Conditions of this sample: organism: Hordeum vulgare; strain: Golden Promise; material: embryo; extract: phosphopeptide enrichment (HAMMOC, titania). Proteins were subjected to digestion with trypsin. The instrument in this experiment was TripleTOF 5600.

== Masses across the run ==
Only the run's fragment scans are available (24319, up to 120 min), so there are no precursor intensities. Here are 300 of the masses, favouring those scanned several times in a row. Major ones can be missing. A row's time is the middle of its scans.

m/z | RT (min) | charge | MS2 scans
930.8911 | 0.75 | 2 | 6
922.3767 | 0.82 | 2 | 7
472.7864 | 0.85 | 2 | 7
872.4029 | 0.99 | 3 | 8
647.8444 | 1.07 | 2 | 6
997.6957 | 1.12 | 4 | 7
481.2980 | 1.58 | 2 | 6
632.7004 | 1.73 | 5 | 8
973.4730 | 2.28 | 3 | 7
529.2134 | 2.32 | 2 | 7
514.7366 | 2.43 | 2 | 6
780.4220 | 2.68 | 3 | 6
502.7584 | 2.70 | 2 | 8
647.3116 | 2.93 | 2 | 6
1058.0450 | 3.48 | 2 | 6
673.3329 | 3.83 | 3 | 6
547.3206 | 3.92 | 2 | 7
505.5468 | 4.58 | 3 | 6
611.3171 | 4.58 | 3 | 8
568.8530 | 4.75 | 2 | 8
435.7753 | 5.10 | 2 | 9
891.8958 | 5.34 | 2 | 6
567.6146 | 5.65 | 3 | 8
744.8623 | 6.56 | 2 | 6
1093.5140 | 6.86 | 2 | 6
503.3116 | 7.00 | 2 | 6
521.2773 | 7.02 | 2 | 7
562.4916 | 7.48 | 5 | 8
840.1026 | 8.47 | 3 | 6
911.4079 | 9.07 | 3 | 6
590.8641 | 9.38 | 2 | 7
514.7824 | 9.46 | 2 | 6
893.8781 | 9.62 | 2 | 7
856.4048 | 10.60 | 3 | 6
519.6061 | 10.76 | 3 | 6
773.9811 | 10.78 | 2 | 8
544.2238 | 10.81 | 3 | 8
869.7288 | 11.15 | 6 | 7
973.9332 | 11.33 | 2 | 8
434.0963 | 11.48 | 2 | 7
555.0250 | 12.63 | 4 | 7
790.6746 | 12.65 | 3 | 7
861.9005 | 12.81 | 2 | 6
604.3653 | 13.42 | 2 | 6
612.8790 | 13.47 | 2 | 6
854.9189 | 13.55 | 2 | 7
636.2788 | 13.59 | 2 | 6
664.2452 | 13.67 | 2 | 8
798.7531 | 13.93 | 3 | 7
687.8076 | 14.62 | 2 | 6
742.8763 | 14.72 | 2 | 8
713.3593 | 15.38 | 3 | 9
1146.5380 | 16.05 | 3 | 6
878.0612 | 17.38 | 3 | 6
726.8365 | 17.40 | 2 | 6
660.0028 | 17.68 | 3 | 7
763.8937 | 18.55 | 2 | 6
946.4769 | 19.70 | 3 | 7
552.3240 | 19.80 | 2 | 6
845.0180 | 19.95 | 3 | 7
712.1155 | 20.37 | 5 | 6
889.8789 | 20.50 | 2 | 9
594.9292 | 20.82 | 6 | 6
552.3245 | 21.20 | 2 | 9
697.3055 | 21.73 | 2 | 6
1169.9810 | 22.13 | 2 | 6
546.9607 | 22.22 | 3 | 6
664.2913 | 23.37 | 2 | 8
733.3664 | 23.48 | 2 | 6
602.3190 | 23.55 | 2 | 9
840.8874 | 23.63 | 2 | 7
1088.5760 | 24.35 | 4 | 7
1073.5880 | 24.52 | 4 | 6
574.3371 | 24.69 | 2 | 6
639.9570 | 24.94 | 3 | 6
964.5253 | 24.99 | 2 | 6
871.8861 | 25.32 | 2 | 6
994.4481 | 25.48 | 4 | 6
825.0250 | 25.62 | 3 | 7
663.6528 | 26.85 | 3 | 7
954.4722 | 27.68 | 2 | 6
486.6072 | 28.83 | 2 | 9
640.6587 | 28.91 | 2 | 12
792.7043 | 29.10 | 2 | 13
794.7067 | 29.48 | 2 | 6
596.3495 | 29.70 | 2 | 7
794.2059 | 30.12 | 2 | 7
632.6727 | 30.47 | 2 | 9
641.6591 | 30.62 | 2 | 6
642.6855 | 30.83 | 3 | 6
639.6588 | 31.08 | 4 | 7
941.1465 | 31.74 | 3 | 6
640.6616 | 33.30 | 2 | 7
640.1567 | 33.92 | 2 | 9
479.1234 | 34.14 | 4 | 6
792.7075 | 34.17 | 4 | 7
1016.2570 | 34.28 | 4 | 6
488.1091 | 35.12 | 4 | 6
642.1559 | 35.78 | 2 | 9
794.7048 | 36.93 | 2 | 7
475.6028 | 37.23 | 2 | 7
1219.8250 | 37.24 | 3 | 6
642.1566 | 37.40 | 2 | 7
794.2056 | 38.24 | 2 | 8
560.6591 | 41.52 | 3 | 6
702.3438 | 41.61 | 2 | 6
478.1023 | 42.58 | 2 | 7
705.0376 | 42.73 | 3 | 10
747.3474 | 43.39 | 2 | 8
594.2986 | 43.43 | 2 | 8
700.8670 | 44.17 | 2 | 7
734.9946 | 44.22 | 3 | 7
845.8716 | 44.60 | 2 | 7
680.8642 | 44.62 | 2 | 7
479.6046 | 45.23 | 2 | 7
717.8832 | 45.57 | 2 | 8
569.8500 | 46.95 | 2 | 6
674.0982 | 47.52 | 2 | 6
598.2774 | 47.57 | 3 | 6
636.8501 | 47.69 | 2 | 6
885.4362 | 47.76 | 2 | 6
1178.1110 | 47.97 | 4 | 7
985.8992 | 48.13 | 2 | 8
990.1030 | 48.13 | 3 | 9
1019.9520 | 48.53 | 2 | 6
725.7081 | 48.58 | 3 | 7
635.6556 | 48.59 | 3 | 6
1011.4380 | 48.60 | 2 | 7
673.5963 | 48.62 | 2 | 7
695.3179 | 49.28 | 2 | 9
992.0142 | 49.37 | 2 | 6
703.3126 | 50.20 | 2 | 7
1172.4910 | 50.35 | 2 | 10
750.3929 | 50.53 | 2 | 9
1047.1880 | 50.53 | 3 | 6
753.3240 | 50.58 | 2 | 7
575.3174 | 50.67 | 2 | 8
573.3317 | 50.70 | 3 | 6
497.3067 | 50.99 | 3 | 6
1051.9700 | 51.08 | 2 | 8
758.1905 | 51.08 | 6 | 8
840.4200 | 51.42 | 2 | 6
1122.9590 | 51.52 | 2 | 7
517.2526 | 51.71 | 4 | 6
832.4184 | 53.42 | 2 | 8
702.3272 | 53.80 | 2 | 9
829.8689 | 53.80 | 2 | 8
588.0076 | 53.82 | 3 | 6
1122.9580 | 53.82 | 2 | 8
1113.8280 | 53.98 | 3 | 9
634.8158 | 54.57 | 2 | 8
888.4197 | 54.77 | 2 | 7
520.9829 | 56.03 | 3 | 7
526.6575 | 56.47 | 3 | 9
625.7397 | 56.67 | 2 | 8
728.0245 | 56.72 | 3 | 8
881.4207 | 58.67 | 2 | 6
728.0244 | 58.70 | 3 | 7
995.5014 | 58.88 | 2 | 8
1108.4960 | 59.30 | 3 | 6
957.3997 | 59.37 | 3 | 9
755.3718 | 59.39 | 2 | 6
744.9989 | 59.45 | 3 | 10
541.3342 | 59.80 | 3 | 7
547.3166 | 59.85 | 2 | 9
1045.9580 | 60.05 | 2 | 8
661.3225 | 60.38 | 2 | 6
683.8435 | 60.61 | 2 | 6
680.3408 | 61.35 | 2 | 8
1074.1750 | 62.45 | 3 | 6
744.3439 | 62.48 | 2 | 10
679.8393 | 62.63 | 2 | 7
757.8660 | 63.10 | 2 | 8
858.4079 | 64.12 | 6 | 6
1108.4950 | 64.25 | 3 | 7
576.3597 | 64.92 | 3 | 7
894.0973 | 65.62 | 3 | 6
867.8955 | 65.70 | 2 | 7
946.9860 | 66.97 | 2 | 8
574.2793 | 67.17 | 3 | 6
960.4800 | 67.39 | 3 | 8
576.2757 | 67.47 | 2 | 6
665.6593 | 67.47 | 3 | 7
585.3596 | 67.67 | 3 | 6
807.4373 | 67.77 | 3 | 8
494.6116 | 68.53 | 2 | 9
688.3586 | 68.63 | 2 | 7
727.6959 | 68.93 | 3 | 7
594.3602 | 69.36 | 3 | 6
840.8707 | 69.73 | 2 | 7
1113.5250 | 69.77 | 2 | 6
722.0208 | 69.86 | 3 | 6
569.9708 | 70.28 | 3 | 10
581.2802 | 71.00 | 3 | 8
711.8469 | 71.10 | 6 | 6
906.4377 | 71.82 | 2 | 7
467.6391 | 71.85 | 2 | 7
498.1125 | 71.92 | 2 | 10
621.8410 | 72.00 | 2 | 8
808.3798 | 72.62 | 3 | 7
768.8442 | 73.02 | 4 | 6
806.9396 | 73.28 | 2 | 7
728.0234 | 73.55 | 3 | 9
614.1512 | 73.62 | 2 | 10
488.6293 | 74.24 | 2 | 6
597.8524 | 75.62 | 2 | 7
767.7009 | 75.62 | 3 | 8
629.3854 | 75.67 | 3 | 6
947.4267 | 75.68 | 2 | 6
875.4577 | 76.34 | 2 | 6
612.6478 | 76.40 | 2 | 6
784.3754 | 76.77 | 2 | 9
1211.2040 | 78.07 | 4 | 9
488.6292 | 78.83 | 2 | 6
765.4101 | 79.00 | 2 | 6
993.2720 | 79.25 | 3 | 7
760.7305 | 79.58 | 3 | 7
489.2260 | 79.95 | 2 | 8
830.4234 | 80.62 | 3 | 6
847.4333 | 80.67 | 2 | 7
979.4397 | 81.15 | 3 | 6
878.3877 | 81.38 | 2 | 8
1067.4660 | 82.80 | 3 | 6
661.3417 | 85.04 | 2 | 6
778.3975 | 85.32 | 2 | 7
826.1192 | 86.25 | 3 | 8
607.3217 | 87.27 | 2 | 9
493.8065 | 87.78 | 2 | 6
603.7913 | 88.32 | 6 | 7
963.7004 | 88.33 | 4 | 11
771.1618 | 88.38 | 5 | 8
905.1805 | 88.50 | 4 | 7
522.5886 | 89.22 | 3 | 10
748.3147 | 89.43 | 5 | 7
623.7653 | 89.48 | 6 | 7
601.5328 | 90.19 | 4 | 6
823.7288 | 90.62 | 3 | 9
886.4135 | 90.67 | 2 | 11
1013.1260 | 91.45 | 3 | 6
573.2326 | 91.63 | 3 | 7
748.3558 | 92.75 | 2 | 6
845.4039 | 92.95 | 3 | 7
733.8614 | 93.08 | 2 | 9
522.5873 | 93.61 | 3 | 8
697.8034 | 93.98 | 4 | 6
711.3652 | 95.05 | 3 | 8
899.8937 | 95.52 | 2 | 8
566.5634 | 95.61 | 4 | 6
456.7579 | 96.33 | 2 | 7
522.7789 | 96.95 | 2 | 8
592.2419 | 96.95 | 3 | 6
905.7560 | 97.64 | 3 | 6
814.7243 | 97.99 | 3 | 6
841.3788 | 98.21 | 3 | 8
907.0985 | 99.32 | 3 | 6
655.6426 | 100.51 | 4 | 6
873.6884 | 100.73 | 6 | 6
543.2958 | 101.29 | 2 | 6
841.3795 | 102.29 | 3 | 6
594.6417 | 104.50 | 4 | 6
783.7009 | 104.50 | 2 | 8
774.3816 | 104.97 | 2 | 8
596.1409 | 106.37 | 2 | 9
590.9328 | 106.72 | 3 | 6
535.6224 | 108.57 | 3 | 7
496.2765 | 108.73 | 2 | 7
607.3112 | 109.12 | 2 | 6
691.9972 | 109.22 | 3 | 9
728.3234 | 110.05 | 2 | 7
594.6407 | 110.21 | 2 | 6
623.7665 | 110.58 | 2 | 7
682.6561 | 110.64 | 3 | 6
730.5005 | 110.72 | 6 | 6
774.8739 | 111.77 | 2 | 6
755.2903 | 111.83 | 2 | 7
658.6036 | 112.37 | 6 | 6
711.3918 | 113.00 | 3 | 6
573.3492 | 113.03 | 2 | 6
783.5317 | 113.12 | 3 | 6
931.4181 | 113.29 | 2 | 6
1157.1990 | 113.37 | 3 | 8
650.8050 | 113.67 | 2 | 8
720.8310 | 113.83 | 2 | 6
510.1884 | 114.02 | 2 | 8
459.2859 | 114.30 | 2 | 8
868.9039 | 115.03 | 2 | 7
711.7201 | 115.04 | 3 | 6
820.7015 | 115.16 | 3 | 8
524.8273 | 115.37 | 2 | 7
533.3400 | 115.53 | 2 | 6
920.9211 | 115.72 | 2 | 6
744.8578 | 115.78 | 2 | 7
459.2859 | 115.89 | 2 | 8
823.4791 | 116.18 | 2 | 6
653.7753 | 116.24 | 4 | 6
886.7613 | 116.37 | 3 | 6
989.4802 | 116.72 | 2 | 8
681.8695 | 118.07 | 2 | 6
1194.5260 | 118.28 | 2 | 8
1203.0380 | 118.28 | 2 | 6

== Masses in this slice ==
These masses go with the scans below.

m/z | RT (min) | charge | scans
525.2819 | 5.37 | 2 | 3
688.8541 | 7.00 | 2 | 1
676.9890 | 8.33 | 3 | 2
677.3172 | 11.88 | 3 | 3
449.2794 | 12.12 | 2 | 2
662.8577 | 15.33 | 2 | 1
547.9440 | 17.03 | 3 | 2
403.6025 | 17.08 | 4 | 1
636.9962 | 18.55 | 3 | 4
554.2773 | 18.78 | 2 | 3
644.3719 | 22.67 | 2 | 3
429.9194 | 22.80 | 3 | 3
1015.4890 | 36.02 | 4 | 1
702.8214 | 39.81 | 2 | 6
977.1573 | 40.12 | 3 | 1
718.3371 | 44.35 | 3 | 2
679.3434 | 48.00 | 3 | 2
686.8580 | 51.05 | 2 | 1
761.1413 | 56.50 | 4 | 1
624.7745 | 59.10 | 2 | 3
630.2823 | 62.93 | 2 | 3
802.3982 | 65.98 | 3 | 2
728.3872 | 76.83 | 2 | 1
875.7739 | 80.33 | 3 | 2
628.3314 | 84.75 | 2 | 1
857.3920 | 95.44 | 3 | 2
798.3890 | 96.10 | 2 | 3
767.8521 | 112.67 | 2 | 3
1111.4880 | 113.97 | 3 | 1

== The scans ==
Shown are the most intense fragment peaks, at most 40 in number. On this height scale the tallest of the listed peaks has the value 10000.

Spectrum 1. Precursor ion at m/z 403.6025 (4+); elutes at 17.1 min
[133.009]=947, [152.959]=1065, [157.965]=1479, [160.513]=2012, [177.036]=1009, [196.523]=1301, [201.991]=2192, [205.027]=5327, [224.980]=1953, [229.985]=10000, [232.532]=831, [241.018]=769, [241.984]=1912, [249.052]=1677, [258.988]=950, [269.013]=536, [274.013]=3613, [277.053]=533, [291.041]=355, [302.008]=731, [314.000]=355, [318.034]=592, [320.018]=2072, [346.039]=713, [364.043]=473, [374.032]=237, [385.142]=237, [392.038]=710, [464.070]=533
Assignment: unknown

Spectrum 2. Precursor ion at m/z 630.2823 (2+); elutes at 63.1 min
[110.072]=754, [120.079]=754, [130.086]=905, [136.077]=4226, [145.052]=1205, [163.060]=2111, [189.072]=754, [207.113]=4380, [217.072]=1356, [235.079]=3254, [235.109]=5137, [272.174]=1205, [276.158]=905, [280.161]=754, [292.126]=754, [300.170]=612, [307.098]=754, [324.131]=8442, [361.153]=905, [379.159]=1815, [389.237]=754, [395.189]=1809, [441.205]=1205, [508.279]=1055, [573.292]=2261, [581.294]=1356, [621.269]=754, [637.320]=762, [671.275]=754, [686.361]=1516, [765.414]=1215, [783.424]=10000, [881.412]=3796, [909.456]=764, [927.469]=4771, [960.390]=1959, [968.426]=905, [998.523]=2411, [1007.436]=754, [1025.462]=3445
Assignment: YAGSPLS(ph)DLEK
Confidence: very high, 99%
Ions assigned: 783.424 [y7-H3PO4] | 235.109 [b2] | 927.469 [y9-H3PO4] | 207.113 [a2] | 136.077 [Y immonium] | 881.412 [y7] | 1025.462 [y9] | 998.523 [y10-H3PO4] | 573.292 [y5-H3PO4] | 379.159 [b4] | 686.361 [y6-H3PO4] | 581.294 [p-H3PO4²⁺] | 441.205 [y7²⁺] | 130.086 [y1-NH3] | 276.158 [y2] | 361.153 [b4-H2O] | 968.426 [y8] | 1007.436 [y9-H2O] | 292.126 [b3] | 389.237 [y3] | 621.269 [p-H2O²⁺] | 671.275 [y5]

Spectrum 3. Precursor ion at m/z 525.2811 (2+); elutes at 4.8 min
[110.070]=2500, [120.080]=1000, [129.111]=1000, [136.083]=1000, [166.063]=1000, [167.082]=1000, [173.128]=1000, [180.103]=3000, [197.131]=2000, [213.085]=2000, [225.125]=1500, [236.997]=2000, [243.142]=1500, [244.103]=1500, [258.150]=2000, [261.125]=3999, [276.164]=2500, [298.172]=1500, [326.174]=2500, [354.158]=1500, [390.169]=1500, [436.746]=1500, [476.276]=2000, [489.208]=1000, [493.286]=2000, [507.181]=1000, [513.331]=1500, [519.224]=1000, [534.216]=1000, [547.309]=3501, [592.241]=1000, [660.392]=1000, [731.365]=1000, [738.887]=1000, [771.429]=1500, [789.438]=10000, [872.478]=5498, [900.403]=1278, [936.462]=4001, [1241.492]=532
Assignment: IM(ox)EIASLEK
Confidence: very high, 99%
Ions assigned: 789.438 [y7] | 872.478 [y8-CH4SO] | 936.462 [y8] | 261.125 [b2] | 547.309 [y5] | 258.150 [y2-H2O] | 476.276 [y4] | 390.169 [b3] | 771.429 [y7-H2O] | 660.392 [y6]

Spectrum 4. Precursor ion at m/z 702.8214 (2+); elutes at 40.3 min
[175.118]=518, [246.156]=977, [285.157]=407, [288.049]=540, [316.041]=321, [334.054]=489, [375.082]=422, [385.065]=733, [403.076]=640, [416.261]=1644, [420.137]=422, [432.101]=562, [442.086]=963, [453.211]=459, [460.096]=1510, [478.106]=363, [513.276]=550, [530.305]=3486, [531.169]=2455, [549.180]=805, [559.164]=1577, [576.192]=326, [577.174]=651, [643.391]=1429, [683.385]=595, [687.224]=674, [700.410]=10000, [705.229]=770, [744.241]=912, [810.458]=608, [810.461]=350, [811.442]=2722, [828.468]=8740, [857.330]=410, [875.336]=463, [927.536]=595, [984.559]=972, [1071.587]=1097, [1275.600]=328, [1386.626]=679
Assignment: no peptide assigned

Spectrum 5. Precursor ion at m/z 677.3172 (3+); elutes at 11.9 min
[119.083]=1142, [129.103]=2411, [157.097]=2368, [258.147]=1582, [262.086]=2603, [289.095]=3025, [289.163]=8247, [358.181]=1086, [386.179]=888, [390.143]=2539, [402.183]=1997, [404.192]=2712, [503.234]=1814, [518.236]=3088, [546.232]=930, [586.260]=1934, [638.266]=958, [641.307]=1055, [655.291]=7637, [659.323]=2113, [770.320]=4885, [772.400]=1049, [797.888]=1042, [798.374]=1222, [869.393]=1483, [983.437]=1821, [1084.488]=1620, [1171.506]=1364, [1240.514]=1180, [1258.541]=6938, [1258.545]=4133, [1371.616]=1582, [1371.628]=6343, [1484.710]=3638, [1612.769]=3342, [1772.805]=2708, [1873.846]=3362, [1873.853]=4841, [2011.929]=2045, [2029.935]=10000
Assignment: GVTC(cam)QLISSTNVDHNN(deam)GGR
Confidence: very high, 99%
Ions assigned: 2029.935 [p] | 289.163 [y3] | 655.291 [y6] | 1258.541 [y12] | 1371.628 [y13] | 770.320 [y7] | 1484.710 [y14] | 1873.846 [y17] | 1612.769 [y15] | 518.236 [y5] | 289.095 [internal-C(cam)Q] | 404.192 [y4] | 1772.805 [y16] | 262.086 [internal-TC(cam)] | 390.143 [internal-TC(cam)Q] | 129.103 [a2] | 157.097 [b2] | 659.323 [b6] | 402.183 [internal-C(cam)QL] | 586.260 [y11²⁺] | 983.437 [y9] | 503.234 [internal-TC(cam)QL] | 1084.488 [y10] | 258.147 [b3] | 869.393 [y8] | 1171.506 [y11] | 798.374 [y15-NH3²⁺] | 1240.514 [y12-H2O] | 641.307 [b6-H2O] | 772.400 [b7] | 797.888 [y15-H2O²⁺] | 638.266 [y6-NH3] | 546.232 [b5] | 386.179 [y4-H2O]

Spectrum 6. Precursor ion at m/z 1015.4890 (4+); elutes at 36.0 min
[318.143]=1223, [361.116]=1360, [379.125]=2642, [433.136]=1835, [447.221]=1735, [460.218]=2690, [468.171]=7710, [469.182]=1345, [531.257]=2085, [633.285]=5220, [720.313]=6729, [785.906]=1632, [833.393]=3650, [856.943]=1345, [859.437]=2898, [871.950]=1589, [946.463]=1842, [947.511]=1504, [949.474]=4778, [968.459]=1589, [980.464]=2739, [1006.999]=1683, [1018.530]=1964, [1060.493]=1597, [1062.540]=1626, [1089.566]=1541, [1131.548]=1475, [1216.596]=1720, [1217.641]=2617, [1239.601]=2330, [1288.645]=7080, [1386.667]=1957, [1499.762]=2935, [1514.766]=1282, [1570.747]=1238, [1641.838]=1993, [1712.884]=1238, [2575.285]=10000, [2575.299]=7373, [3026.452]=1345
Assignment: ALYGGTGNYASALFLAAANAN(deam)S(ph)LEKVES(ph)EIGDVVGAVKK
Confidence: very low, 30%
Lower-ranked matches: ALYGGTGNYASALFLAAAN(deam)ANS(ph)LEKVES(ph)EIGDVVGAVKK - very low, 20%; other - low, 50%
Ions assigned, assuming the first: 2575.299 [y25-H3PO4] | 1499.762 [b15] | 1239.601 [b13] | 1641.838 [b17] | 1386.667 [b14] | 968.459 [b10] | 1712.884 [b18]

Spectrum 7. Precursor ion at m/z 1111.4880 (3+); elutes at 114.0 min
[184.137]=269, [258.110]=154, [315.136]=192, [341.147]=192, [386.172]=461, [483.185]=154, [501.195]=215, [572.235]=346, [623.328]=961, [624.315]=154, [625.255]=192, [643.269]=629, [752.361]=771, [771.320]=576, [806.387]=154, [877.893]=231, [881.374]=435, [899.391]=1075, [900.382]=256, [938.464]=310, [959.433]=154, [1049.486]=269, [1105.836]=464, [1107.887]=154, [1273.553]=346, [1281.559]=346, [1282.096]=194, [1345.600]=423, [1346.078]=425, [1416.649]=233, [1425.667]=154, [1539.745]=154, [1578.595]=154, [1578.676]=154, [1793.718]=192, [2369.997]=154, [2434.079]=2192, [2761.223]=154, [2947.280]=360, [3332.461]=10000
Assignment: DAAGADAAQQPSGM(ox)QYGSANTGNSQSVEPHVDR
Confidence: high, 90%
Ions assigned: 3332.461 [p] | 2434.079 [y23] | 899.391 [b10] | 623.328 [y5] | 752.361 [y6] | 643.269 [b8] | 771.320 [b9] | 386.172 [b5] | 881.374 [b10-H2O] | 1345.600 [y25²⁺] | 2947.280 [y28] | 572.235 [b7] | 1281.559 [y24²⁺] | 938.464 [y8] | 1049.486 [y9-NH3] | 1416.649 [y27²⁺] | 877.893 [y17²⁺] | 501.195 [b6] | 315.136 [b4] | 625.255 [b8-H2O] | 1793.718 [b19] | 2761.223 [y26] | 483.185 [b6-H2O] | 959.433 [y18²⁺] | 258.110 [b3] | 1425.667 [y13] | 1539.745 [y14] | 1578.676 [b16]

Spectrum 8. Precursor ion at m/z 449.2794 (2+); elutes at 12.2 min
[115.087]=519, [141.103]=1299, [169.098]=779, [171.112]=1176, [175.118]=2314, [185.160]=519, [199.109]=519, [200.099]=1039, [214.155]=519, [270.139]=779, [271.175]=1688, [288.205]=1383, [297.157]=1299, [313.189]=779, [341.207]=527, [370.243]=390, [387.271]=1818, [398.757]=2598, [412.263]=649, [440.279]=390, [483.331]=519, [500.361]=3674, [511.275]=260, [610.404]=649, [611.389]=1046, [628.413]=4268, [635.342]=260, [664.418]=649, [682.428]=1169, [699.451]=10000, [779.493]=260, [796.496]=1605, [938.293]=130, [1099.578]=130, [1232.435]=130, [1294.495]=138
Assignment: TPAQLVLR
Confidence: very high, 99%
Ions assigned: 699.451 [y6] | 628.413 [y5] | 500.361 [y4] | 398.757 [y7²⁺] | 175.118 [y1] | 387.271 [y3] | 271.175 [y2-NH3] | 796.496 [y7] | 288.205 [y2] | 141.103 [internal-PA-CO] | 297.157 [internal-PAQ] | 171.112 [a2] | 682.428 [y6-NH3] | 611.389 [y5-NH3] | 169.098 [internal-PA] | 313.189 [internal-AQL] | 199.109 [b2] | 483.331 [y4-NH3] | 370.243 [y3-NH3] | 440.279 [p-H2O²⁺] | 779.493 [y7-NH3]

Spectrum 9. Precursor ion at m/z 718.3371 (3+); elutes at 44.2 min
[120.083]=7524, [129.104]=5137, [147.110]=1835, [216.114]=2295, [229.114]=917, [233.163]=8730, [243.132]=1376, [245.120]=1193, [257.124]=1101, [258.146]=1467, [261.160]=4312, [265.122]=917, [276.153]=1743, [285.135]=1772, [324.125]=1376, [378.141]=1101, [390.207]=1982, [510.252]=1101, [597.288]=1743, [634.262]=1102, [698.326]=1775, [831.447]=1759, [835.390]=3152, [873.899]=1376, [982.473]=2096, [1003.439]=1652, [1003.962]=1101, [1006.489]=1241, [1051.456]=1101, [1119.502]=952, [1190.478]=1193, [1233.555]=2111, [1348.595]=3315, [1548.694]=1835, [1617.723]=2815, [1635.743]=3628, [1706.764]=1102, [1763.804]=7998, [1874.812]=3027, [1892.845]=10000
Assignment: FLEGASSIDNHFHTSSFEK
Confidence: very high, 99%
Ions assigned: 1892.845 [y17] | 233.163 [a2] | 1763.804 [y16] | 120.083 [F immonium] | 261.160 [b2] | 1635.743 [y14] | 1348.595 [y11] | 835.390 [y7] | 1874.812 [y17-H2O] | 1617.723 [y14-H2O] | 1233.555 [y10] | 982.473 [y8] | 390.207 [b3] | 147.110 [y1] | 1548.694 [y13] | 698.326 [y6] | 285.135 [internal-HF] | 276.153 [y2] | 597.288 [y5] | 258.146 [y2-H2O] | 243.132 [internal-LE] | 873.899 [y16-NH3²⁺] | 1706.764 [y15] | 510.252 [y4] | 1003.962 [b18²⁺] | 1119.502 [y9]

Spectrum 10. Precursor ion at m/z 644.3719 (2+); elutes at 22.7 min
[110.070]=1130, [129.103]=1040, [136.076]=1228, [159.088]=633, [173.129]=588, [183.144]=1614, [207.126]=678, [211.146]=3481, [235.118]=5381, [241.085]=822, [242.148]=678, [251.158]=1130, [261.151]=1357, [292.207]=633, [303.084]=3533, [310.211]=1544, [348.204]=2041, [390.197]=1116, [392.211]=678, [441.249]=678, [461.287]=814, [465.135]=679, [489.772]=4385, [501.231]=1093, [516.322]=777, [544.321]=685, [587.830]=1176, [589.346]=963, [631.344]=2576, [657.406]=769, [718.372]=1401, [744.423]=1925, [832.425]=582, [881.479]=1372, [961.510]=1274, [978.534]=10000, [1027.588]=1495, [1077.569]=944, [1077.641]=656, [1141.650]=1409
Assignment: LPVPHIIQENK
Confidence: very high, 99%
Ions assigned: 978.534 [y8] | 235.118 [internal-PH] | 489.772 [y8²⁺] | 211.146 [b2] | 631.344 [y5] | 348.204 [internal-PHI] | 744.423 [y6] | 310.211 [b3] | 1027.588 [b9] | 1141.650 [b10] | 881.479 [y7] | 261.151 [y2] | 961.510 [y8-NH3] | 587.830 [y10²⁺] | 110.070 [H immonium] | 390.197 [y3] | 501.231 [y4-NH3] | 129.103 [y1-H2O] | 589.346 [internal-PHIIQ] | 461.287 [internal-PHII] | 657.406 [b6] | 544.321 [b5] | 242.148 [internal-IQ] | 441.249 [y7²⁺]

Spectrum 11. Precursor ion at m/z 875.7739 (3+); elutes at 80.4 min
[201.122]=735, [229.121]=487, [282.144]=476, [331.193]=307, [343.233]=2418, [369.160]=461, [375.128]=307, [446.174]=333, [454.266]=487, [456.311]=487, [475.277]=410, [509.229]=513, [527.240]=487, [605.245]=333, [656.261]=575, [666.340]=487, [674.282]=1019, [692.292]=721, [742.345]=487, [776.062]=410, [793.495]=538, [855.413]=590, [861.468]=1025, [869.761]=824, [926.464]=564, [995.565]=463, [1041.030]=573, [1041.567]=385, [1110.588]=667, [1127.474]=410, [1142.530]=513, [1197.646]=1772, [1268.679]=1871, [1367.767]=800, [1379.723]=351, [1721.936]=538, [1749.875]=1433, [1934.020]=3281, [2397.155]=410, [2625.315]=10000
Assignment: EVASGTM(ox)PDPGSLVASDTTSLHIPVK
Confidence: high, 90%
Ions assigned: 2625.315 [p] | 1934.020 [y19] | 343.233 [y3] | 1268.679 [y12] | 1197.646 [y11] | 861.468 [y17²⁺] | 674.282 [b7-H2O] | 869.761 [p-H2O³⁺] | 1367.767 [y13] | 201.122 [a2] | 692.292 [b7] | 1041.030 [y20²⁺] | 793.495 [y7] | 1721.936 [y17] | 229.121 [b2] | 454.266 [internal-PGSLV] | 456.311 [y4] | 527.240 [b6-H2O] | 282.144 [b3-H2O] | 1127.474 [b12-H2O] | 2397.155 [y24]

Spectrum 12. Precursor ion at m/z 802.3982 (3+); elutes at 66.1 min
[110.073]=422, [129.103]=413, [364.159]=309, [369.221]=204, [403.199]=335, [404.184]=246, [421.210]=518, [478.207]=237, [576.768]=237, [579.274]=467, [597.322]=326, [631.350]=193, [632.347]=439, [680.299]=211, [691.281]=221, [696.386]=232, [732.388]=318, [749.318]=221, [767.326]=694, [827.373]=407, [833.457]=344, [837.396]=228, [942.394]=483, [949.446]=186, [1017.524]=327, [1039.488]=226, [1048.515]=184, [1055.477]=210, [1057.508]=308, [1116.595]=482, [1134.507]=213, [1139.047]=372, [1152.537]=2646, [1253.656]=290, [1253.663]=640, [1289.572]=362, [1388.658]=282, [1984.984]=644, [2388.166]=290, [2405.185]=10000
Assignment: KYEPTIGVEVHPLDFTTNC(cam)GK
Confidence: very high, 99%
Ions assigned: 2405.185 [p] | 1152.537 [y10] | 1984.984 [y18] | 421.210 [b3] | 942.394 [y8] | 1116.595 [b10] | 110.073 [H immonium] | 129.103 [y1-H2O] | 827.373 [y7] | 1139.047 [y20²⁺] | 1289.572 [y11] | 403.199 [b3-H2O] | 1017.524 [b9] | 597.322 [internal-PTIGVE] | 732.388 [b6] | 364.159 [y3] | 1057.508 [y19²⁺] | 1253.656 [b11] | 1388.658 [y12] | 404.184 [b3-NH3] | 478.207 [y4] | 576.768 [y10²⁺] | 837.396 [y15²⁺] | 1134.507 [y10-H2O] | 680.299 [y6] | 1055.477 [y9] | 1048.515 [y19-H2O²⁺]

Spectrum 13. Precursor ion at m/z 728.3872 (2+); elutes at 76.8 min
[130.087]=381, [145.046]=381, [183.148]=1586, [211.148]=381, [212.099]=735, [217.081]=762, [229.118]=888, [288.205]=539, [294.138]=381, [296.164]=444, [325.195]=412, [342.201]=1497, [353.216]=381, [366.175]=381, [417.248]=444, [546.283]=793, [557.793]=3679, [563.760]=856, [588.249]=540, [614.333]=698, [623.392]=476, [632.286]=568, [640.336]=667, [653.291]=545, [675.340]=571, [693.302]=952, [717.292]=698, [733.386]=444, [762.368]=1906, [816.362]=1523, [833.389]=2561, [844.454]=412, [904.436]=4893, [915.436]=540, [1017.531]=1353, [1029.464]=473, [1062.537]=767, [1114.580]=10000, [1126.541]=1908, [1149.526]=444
Assignment: IDIPIAASEEELR
Confidence: very high, 99%
Ions assigned: 1114.580 [y10] | 904.436 [y8] | 557.793 [y10²⁺] | 833.389 [y7] | 762.368 [y6] | 816.362 [y7-NH3] | 342.201 [b3] | 1017.531 [y9] | 229.118 [b2] | 546.283 [y4] | 217.081 [internal-SE] | 614.333 [y11²⁺] | 675.340 [y5] | 288.205 [y2] | 417.248 [y3]

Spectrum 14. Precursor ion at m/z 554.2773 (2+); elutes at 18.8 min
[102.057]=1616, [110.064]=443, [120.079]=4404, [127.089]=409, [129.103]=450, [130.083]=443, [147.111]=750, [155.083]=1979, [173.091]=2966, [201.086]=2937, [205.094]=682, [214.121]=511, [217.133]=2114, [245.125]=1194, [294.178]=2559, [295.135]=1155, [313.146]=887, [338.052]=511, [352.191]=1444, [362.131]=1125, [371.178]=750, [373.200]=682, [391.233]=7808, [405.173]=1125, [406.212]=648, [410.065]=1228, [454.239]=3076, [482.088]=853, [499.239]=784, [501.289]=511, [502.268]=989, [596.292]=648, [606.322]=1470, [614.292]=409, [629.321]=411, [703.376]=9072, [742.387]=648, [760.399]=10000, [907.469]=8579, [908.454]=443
Assignment: AEFGPSQPFK
Confidence: very high, 99%
Ions assigned: 760.399 [y7] | 703.376 [y6] | 907.469 [y8] | 391.233 [y3] | 120.079 [F immonium] | 454.239 [y8²⁺] | 173.091 [a2] | 201.086 [b2] | 294.178 [y2] | 155.083 [internal-GP] | 606.322 [y5] | 352.191 [y6²⁺] | 405.173 [b4] | 502.268 [y4-NH3] | 147.111 [y1] | 205.094 [internal-FG] | 742.387 [y7-H2O] | 129.103 [y1-H2O]

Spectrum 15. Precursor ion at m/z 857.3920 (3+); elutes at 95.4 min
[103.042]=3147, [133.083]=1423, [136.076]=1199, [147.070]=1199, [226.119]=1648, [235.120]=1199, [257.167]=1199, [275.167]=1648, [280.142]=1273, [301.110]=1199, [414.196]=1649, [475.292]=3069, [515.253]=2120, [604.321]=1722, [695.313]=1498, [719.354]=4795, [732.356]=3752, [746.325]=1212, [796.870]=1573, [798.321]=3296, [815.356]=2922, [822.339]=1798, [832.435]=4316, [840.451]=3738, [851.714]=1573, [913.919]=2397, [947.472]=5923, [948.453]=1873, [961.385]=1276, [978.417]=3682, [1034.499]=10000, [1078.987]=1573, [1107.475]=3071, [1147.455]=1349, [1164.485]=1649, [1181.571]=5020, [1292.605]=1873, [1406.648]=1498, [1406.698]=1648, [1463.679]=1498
Assignment: DANLTDNAYEGPQFSDLDESLQK
Confidence: very high, 99%
Ions assigned: 1034.499 [y9] | 947.472 [y8] | 1181.571 [y10] | 719.354 [y6] | 832.435 [y7] | 732.356 [y13²⁺] | 978.417 [b9] | 798.321 [b8-NH3] | 1107.475 [b10] | 475.292 [y4] | 815.356 [b8] | 913.919 [y16²⁺] | 515.253 [b5] | 1292.605 [y11-NH3] | 604.321 [y5] | 414.196 [b4] | 1164.485 [b11] | 226.119 [internal-PQ] | 275.167 [y2] | 1406.698 [y12] | 796.870 [y14²⁺] | 851.714 [p-NH3³⁺] | 1078.987 [y19²⁺] | 1463.679 [y13] | 1147.455 [b11-NH3] | 961.385 [b9-NH3] | 136.076 [Y immonium] | 301.110 [b3]

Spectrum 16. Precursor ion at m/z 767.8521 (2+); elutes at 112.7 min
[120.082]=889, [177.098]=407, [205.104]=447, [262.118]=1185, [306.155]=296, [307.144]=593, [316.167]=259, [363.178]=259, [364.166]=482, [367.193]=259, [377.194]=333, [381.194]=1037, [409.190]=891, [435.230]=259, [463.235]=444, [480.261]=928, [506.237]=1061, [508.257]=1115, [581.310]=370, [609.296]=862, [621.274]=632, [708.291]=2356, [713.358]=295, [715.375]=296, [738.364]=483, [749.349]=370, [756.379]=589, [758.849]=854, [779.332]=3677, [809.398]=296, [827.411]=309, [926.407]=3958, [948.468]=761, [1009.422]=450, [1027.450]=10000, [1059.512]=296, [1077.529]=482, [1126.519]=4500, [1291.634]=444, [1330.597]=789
Assignment: GFGFVTFASDEAMR
Confidence: very high, 99%
Ions assigned: 1027.450 [y9] | 1126.519 [y10] | 926.407 [y8] | 779.332 [y7] | 708.291 [y6] | 262.118 [b3] | 508.257 [b5] | 506.237 [y4] | 381.194 [a4] | 480.261 [a5] | 409.190 [b4] | 120.082 [F immonium] | 609.296 [b6] | 758.849 [p-H2O²⁺] | 1330.597 [y12] | 621.274 [y5] | 756.379 [b7] | 738.364 [b7-H2O] | 1009.422 [y9-H2O] | 581.310 [a6] | 377.194 [y3] | 827.411 [b8] | 306.155 [y2] | 809.398 [b8-H2O]

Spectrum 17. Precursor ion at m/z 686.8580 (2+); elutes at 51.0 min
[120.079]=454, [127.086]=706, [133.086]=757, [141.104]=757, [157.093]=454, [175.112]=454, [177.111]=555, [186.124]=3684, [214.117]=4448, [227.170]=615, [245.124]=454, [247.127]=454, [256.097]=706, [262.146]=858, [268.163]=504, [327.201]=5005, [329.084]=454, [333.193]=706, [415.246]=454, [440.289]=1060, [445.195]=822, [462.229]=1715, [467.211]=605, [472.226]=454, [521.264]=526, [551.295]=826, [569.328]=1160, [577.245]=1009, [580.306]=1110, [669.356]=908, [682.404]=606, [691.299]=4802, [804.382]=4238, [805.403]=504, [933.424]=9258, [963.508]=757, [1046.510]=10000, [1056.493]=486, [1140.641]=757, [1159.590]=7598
Assignment: NVLLEINDEASR
Confidence: very high, 99%
Ions assigned: 1046.510 [y9] | 933.424 [y8] | 1159.590 [y10] | 327.201 [b3] | 691.299 [y6] | 214.117 [b2] | 804.382 [y7] | 186.124 [a2] | 462.229 [y4] | 569.328 [b5] | 580.306 [y10²⁺] | 440.289 [b4] | 262.146 [y2] | 682.404 [b6] | 467.211 [y8²⁺] | 245.124 [y2-NH3]

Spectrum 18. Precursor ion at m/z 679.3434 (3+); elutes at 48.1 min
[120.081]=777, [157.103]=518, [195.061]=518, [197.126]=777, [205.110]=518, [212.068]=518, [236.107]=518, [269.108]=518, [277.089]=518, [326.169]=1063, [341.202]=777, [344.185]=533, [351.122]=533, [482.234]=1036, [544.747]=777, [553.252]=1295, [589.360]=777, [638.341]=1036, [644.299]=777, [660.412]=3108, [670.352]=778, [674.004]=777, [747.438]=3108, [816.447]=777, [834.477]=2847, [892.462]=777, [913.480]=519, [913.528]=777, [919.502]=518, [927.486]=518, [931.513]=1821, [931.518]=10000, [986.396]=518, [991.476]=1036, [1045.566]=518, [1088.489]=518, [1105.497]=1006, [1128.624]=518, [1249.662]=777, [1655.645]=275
Assignment: M(ox)EGKPVEGFNPSSASLLTR
Confidence: high, 90%
Ions assigned: 931.518 [y9] | 660.412 [y6] | 747.438 [y7] | 834.477 [y8] | 553.252 [b10²⁺] | 1105.497 [b10] | 120.081 [F immonium] | 544.747 [b10-NH3²⁺] | 589.360 [y5] | 816.447 [y8-H2O] | 913.528 [y9-H2O] | 1249.662 [y12] | 277.089 [b2] | 1045.566 [y10] | 1088.489 [b10-NH3]

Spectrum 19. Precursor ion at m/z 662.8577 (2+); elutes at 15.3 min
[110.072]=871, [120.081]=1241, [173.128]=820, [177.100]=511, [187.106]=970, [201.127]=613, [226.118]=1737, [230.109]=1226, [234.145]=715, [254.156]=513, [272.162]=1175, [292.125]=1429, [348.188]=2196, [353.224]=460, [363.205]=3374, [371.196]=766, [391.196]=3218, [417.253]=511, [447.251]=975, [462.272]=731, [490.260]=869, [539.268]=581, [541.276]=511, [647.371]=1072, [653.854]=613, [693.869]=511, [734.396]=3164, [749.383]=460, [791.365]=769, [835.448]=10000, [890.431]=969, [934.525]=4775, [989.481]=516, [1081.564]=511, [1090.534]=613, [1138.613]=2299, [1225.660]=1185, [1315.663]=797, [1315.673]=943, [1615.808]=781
Assignment: VSGFVTSTVVNSK
Confidence: very high, 99%
Ions assigned: 835.448 [y8] | 934.525 [y9] | 391.196 [b4] | 734.396 [y7] | 1138.613 [y11] | 348.188 [y3] | 226.118 [b3-H2O] | 120.081 [F immonium] | 1225.660 [y12] | 647.371 [y6] | 447.251 [y4] | 187.106 [b2] | 490.260 [b5] | 462.272 [a5] | 234.145 [y2] | 653.854 [p-H2O²⁺]

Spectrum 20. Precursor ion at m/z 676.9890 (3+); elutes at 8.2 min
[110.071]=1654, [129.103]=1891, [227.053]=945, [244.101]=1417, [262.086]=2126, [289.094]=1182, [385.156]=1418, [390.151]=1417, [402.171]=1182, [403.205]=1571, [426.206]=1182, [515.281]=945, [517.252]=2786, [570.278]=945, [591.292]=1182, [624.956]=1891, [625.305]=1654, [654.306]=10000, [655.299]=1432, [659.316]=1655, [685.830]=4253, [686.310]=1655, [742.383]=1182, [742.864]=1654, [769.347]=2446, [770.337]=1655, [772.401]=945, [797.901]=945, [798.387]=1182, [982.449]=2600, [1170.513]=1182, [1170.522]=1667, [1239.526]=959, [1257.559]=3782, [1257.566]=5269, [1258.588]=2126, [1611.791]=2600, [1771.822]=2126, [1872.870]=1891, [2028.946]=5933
Against scan 5, this peptide measures about 0.98 Da lighter. Recurring here: that scan's b6 and b7. Moved by the same mass: scan 5's y4 to 403.205, y5 to 517.252, y6 to 654.306, y7 to 769.347, y9 to 982.449.
Assignment: GVTC(cam)QLISSTNVDHNNGGR
Confidence: very high, 99%
Ions assigned: 654.306 [y6] | 685.830 [y13²⁺] | 1257.559 [y12] | 517.252 [y5] | 982.449 [y9] | 1611.791 [y15] | 769.347 [y7] | 262.086 [internal-TC(cam)] | 1771.822 [y16] | 129.103 [a2] | 1872.870 [y17] | 1170.522 [y11] | 659.316 [b6] | 110.071 [H immonium] | 403.205 [y4] | 1239.526 [y12-H2O] | 772.401 [b7]

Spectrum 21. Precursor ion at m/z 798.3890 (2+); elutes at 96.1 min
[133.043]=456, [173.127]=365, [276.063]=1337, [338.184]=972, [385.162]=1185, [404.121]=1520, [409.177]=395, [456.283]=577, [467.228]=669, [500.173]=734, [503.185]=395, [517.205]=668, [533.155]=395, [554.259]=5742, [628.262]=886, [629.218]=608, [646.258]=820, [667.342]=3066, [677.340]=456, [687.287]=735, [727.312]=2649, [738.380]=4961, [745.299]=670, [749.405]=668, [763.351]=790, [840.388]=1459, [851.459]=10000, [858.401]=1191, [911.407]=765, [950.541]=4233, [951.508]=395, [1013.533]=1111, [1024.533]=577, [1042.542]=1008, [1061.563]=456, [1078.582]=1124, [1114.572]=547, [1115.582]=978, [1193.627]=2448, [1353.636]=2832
Assignment: ELC(cam)DQVLALSEYR
Confidence: very high, 99%
Ions assigned: 851.459 [y7] | 554.259 [y4] | 738.380 [y6] | 950.541 [y8] | 667.342 [y5] | 1353.636 [y11] | 727.312 [b6-H2O] | 1193.627 [y10] | 840.388 [b7-H2O] | 858.401 [b7] | 1078.582 [y9] | 1042.542 [b9] | 338.184 [y2] | 646.258 [b5] | 500.173 [b4-H2O] | 467.228 [y3] | 629.218 [b5-NH3] | 1024.533 [b9-H2O] | 133.043 [C(cam) immonium] | 1061.563 [y9-NH3] | 677.340 [y11²⁺]

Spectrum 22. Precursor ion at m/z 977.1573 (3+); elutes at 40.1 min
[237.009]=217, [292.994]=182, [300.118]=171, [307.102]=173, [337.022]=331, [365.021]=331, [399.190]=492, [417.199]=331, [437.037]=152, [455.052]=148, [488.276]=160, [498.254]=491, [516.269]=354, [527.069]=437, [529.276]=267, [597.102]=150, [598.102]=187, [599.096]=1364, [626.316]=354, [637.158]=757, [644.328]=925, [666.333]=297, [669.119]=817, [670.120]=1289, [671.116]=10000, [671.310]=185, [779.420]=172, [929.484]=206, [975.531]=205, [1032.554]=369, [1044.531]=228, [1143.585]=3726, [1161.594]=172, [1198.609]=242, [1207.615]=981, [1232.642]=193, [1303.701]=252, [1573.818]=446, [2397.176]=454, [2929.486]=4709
Assignment: VSETVQPTTEGNIGGGVAAEGPVLHGEAPR
Confidence: high, 90%
Ions assigned: 2929.486 [p] | 1143.585 [y24²⁺] | 1207.615 [y25²⁺] | 644.328 [b6] | 399.190 [b4-H2O] | 498.254 [b5-H2O] | 2397.176 [y25-NH3] | 1573.818 [y17] | 1032.554 [y10] | 516.269 [b5] | 626.316 [b6-H2O] | 417.199 [b4] | 666.333 [y6] | 529.276 [y5] | 1303.701 [y13] | 1198.609 [y25-H2O²⁺] | 1044.531 [y22²⁺] | 929.484 [y20²⁺] | 975.531 [y9] | 1232.642 [y12] | 779.420 [y7] | 1161.594 [y11] | 488.276 [y9²⁺]

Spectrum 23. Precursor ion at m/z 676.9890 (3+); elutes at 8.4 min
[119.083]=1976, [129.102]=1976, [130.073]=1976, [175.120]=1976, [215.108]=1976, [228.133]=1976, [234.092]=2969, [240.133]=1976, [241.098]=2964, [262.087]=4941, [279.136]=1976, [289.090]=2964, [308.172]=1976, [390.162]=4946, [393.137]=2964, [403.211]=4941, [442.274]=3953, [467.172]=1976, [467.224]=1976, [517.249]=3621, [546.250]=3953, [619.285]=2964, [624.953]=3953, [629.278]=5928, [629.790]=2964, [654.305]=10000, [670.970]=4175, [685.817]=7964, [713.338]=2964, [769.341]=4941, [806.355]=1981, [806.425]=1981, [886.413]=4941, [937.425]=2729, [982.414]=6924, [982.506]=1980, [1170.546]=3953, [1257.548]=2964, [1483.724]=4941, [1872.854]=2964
Same precursor as scan 20 and at about the same time. Recurring here: that scan's y4, y5, y6, y7, y11, y12, y13²⁺ and y17.
Assignment: GVTC(cam)QLISSTNVDHNNGGR
Confidence: very high, 99%
Ions assigned: 654.305 [y6] | 685.817 [y13²⁺] | 629.278 [y12²⁺] | 390.162 [internal-SSTN] | 262.087 [internal-TC(cam)] | 403.211 [y4] | 769.341 [y7] | 886.413 [y16²⁺] | 1483.724 [y14] | 1170.546 [y11] | 517.249 [y5] | 234.092 [internal-TC(cam)-CO] | 1257.548 [y12] | 1872.854 [y17] | 129.102 [a2] | 175.120 [y1] | 240.133 [b3-H2O]

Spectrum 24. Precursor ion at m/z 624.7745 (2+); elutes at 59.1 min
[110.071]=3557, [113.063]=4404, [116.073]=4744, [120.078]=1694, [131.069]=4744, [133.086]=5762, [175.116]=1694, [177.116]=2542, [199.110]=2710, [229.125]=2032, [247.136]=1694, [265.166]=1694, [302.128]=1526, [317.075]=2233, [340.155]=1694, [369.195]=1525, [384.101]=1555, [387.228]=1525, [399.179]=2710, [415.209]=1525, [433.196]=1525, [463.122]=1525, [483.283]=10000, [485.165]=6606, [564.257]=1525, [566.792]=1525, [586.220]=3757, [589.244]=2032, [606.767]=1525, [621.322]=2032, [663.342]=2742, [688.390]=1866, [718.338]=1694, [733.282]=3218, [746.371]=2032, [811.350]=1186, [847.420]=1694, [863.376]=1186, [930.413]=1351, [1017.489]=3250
Assignment: VSDLTFTTST(ph)P
Confidence: moderate, 65%
Lower-ranked matches: VSDLTFTTS(ph)TP - very low, 10%; VSDLTFT(ph)TSTP - very low, 5%; VSDLTFTT(ph)STP - very low, 5%
The peaks do not settle the modification site.
Ions assigned, assuming the first: 485.165 [y4] | 586.220 [y5] | 733.282 [y6] | 663.342 [b6] | 199.110 [y2-H3PO4] | 746.371 [b7-H2O] | 120.078 [F immonium] | 847.420 [b8-H2O]

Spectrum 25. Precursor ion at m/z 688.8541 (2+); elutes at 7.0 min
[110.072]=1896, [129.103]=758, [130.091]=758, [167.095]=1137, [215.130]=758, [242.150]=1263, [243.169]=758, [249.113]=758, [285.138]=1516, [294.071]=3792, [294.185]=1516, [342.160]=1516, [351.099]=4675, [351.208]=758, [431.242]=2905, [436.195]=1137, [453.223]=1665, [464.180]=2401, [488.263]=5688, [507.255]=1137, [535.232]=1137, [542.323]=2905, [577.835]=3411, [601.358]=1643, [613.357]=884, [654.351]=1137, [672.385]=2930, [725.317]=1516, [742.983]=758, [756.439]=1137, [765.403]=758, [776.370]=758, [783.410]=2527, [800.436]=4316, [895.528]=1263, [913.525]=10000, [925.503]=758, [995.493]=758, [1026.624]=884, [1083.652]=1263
Assignment: C(triox)AAGIIQAIGHFK
Confidence: high, 90%
Ions assigned: 913.525 [y8] | 488.263 [y4] | 351.099 [b4] | 800.436 [y7] | 294.071 [b3] | 577.835 [y11²⁺] | 672.385 [y6] | 431.242 [y3] | 542.323 [y10²⁺] | 783.410 [y7-NH3] | 464.180 [b5] | 110.072 [H immonium] | 285.138 [internal-HF] | 294.185 [y2] | 342.160 [internal-GHF] | 242.150 [internal-IQ] | 1083.652 [y10] | 613.357 [y12²⁺] | 1026.624 [y9] | 129.103 [y1-H2O] | 776.370 [b8]

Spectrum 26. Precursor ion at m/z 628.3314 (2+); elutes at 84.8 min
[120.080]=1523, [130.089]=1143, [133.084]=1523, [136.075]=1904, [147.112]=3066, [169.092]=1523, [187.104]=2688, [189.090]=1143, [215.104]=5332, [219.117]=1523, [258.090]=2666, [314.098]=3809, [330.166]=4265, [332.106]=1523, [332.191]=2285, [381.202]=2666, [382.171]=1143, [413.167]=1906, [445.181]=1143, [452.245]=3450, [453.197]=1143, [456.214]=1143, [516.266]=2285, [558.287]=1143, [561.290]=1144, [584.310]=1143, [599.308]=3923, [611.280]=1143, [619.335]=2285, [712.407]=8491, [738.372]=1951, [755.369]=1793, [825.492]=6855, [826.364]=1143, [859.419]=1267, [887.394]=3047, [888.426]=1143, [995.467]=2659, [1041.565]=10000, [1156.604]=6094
Assignment: VDSELIFAYAK
Confidence: very high, 99%
Ions assigned: 1041.565 [y9] | 712.407 [y6] | 825.492 [y7] | 1156.604 [y10] | 215.104 [b2] | 330.166 [internal-SEL] | 599.308 [y5] | 452.245 [y4] | 147.112 [y1] | 619.335 [p-H2O²⁺] | 413.167 [b4-H2O] | 136.075 [Y immonium] | 120.080 [F immonium]

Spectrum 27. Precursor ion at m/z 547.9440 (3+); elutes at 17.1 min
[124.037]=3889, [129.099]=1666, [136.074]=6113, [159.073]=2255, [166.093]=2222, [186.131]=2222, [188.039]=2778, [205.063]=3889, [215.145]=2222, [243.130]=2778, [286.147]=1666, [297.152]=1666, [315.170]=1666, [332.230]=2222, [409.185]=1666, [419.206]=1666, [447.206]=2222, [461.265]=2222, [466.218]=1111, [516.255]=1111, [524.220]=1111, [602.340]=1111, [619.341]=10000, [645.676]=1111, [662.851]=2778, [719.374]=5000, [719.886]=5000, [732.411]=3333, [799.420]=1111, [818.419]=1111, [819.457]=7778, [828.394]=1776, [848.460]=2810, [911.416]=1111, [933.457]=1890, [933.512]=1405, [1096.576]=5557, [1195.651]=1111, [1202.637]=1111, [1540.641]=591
Assignment: GM(ox)LEVYNSLSAEGKK
Confidence: very high, 99%
Ions assigned: 619.341 [y6] | 819.457 [y8] | 136.074 [Y immonium] | 1096.576 [y10] | 719.374 [y13²⁺] | 205.063 [b2] | 732.411 [y7] | 662.851 [y12²⁺] | 332.230 [y3] | 461.265 [y4] | 933.512 [y9] | 1195.651 [y11]

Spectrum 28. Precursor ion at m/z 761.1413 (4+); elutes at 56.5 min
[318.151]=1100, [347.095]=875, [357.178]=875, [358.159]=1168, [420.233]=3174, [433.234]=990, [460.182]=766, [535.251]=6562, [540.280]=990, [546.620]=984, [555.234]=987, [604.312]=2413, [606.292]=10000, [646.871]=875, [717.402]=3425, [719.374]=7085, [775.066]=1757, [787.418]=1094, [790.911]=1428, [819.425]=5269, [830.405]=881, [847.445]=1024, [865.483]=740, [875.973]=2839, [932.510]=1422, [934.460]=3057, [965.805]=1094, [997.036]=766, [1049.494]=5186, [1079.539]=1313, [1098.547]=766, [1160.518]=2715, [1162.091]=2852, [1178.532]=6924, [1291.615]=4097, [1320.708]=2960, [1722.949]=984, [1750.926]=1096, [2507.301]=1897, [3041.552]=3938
Assignment: KRGDSHLAVDQLLM(ox)GLLEDSQIADC(cam)LK
Confidence: very high, 99%
Ions assigned: 606.292 [y5] | 719.374 [y6] | 1178.532 [y10] | 535.251 [y4] | 819.425 [b15²⁺] | 1049.494 [y9] | 1291.615 [y11] | 3041.552 [p] | 717.402 [b13²⁺] | 420.233 [y3] | 934.460 [y8] | 1320.708 [b12] | 1162.091 [b21²⁺] | 875.973 [b16²⁺] | 1160.518 [y10-H2O] | 604.312 [b11²⁺] | 2507.301 [b23] | 775.066 [b21³⁺] | 790.911 [b14²⁺] | 932.510 [b17²⁺] | 1079.539 [b10] | 358.159 [internal-LED] | 318.151 [internal-LM(ox)G] | 1750.926 [b16] | 965.805 [b26³⁺] | 847.445 [y7] | 433.234 [b8²⁺] | 540.280 [b10²⁺] | 546.620 [b15³⁺] | 830.405 [y7-NH3] | 357.178 [internal-DQL] | 460.182 [internal-IADC(cam)] | 997.036 [b18²⁺]

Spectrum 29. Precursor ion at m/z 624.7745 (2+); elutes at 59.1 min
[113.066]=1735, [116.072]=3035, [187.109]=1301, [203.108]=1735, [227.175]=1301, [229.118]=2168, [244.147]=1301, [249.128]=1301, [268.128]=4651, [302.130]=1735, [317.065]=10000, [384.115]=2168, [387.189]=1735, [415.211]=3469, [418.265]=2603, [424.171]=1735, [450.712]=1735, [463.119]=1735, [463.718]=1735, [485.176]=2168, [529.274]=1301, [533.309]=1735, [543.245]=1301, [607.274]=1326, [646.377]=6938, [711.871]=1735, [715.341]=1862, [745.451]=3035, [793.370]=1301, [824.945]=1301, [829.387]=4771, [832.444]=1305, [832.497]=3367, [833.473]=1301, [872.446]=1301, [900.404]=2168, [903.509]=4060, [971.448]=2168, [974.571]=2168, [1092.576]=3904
Assignment: VSDLTFTTST(ph)P
Confidence: low, 50%
Lower-ranked matches: VSDLTFTTS(ph)TP - very low, 30%; VSDLTFTT(ph)STP - very low, 5%; other - very low, 15%
The peaks do not settle the modification site.
Ions assigned, assuming the first: 415.211 [b4] | 116.072 [y1] | 384.115 [y3] | 302.130 [b3] | 387.189 [y4-H3PO4] | 187.109 [b2]

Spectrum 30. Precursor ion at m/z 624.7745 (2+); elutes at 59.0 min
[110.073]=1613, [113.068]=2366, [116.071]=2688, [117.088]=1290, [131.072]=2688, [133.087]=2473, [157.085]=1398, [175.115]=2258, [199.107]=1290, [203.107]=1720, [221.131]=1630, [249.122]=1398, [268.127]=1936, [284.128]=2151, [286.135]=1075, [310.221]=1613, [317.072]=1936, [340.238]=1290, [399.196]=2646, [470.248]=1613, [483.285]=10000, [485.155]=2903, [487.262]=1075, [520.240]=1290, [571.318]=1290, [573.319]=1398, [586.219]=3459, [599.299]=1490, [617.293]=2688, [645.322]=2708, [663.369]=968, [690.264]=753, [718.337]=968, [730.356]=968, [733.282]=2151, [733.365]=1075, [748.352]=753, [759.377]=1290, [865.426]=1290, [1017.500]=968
Assignment: VSDLTFTTST(ph)P
Confidence: moderate, 80%
Lower-ranked matches: VSDLTFTTS(ph)TP - very low, 15%
The peaks do not settle the modification site.
Ions assigned, assuming the first: 586.219 [y5] | 485.155 [y4] | 645.322 [b6-H2O] | 116.071 [y1] | 284.128 [b3-H2O] | 733.282 [y6] | 199.107 [y2-H3PO4] | 865.426 [b8] | 286.135 [y3-H3PO4]

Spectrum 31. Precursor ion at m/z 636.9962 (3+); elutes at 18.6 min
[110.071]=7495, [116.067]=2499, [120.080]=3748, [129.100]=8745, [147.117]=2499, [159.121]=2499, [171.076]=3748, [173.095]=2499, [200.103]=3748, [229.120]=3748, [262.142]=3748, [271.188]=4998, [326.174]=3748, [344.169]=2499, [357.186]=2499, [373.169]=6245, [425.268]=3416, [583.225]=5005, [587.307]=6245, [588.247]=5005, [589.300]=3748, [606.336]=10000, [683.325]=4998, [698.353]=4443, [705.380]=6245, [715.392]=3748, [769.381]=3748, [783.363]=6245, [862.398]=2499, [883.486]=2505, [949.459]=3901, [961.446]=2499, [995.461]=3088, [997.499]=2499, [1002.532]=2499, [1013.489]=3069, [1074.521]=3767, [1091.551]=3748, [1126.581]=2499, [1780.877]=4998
Assignment: KGSVSFVIDC(cam)TKPVEDK
Confidence: high, 90%
Ions assigned: 606.336 [b6] | 129.100 [y1-H2O] | 373.169 [y3-H2O] | 587.307 [y5] | 705.380 [b7] | 1780.877 [y16] | 120.080 [F immonium] | 262.142 [y2] | 326.174 [internal-PVE] | 589.300 [b6-NH3] | 715.392 [y6] | 769.381 [y13²⁺]

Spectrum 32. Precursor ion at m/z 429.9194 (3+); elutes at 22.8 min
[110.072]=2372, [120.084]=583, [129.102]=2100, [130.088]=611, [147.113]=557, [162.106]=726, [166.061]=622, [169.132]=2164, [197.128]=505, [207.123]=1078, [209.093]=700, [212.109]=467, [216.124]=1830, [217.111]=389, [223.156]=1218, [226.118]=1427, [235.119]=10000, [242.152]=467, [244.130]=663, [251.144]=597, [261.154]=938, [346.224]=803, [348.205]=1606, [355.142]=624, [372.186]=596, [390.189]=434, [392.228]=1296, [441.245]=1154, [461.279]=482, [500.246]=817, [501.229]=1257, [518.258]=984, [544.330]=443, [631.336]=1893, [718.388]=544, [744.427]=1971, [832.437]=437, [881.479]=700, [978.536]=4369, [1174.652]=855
The same neutral mass as scan 10, in a different charge state and at about the same time. The peaks in common include scan 10's b5, y2, y5, y6, y7, y7²⁺ and y8.
Assignment: LPVPHIIQENK
Confidence: very high, 99%
Ions assigned: 978.536 [y8] | 110.072 [H immonium] | 129.102 [y1-H2O] | 744.427 [y6] | 631.336 [y5] | 501.229 [y4-NH3] | 441.245 [y7²⁺] | 518.258 [y4] | 261.154 [y2] | 1174.652 [y10] | 500.246 [y4-H2O] | 881.479 [y7] | 244.130 [y2-NH3] | 130.088 [y1-NH3] | 372.186 [y3-H2O] | 147.113 [y1] | 718.388 [internal-PHIIQE] | 544.330 [b5]

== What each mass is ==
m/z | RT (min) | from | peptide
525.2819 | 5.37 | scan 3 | IM(ox)EIASLEK
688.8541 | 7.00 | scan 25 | C(triox)AAGIIQAIGHFK
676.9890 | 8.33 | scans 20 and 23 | GVTC(cam)QLISSTNVDHNNGGR
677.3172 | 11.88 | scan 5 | GVTC(cam)QLISSTNVDHNN(deam)GGR
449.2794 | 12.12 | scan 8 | TPAQLVLR
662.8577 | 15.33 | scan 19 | VSGFVTSTVVNSK
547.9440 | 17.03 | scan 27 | GM(ox)LEVYNSLSAEGKK
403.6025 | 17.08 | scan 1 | unknown
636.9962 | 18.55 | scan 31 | KGSVSFVIDC(cam)TKPVEDK
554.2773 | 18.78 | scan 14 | AEFGPSQPFK
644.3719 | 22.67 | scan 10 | LPVPHIIQENK
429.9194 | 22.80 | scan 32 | LPVPHIIQENK
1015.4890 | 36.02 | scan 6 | ALYGGTGNYASALFLAAANAN(deam)S(ph)LEKVES(ph)EIGDVVGAVKK (only a guess)
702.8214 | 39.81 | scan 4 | unknown
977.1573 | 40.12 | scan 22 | VSETVQPTTEGNIGGGVAAEGPVLHGEAPR
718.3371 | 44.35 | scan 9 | FLEGASSIDNHFHTSSFEK
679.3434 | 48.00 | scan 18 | M(ox)EGKPVEGFNPSSASLLTR
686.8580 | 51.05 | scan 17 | NVLLEINDEASR
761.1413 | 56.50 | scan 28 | KRGDSHLAVDQLLM(ox)GLLEDSQIADC(cam)LK
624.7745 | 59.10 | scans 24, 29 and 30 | VSDLTFTTST(ph)P (site uncertain)
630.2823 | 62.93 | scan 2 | YAGSPLS(ph)DLEK
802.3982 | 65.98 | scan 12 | KYEPTIGVEVHPLDFTTNC(cam)GK
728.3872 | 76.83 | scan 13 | IDIPIAASEEELR
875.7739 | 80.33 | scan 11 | EVASGTM(ox)PDPGSLVASDTTSLHIPVK
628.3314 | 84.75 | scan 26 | VDSELIFAYAK
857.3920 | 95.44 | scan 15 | DANLTDNAYEGPQFSDLDESLQK
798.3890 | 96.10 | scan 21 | ELC(cam)DQVLALSEYR
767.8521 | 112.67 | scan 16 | GFGFVTFASDEAMR
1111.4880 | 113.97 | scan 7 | DAAGADAAQQPSGM(ox)QYGSANTGNSQSVEPHVDR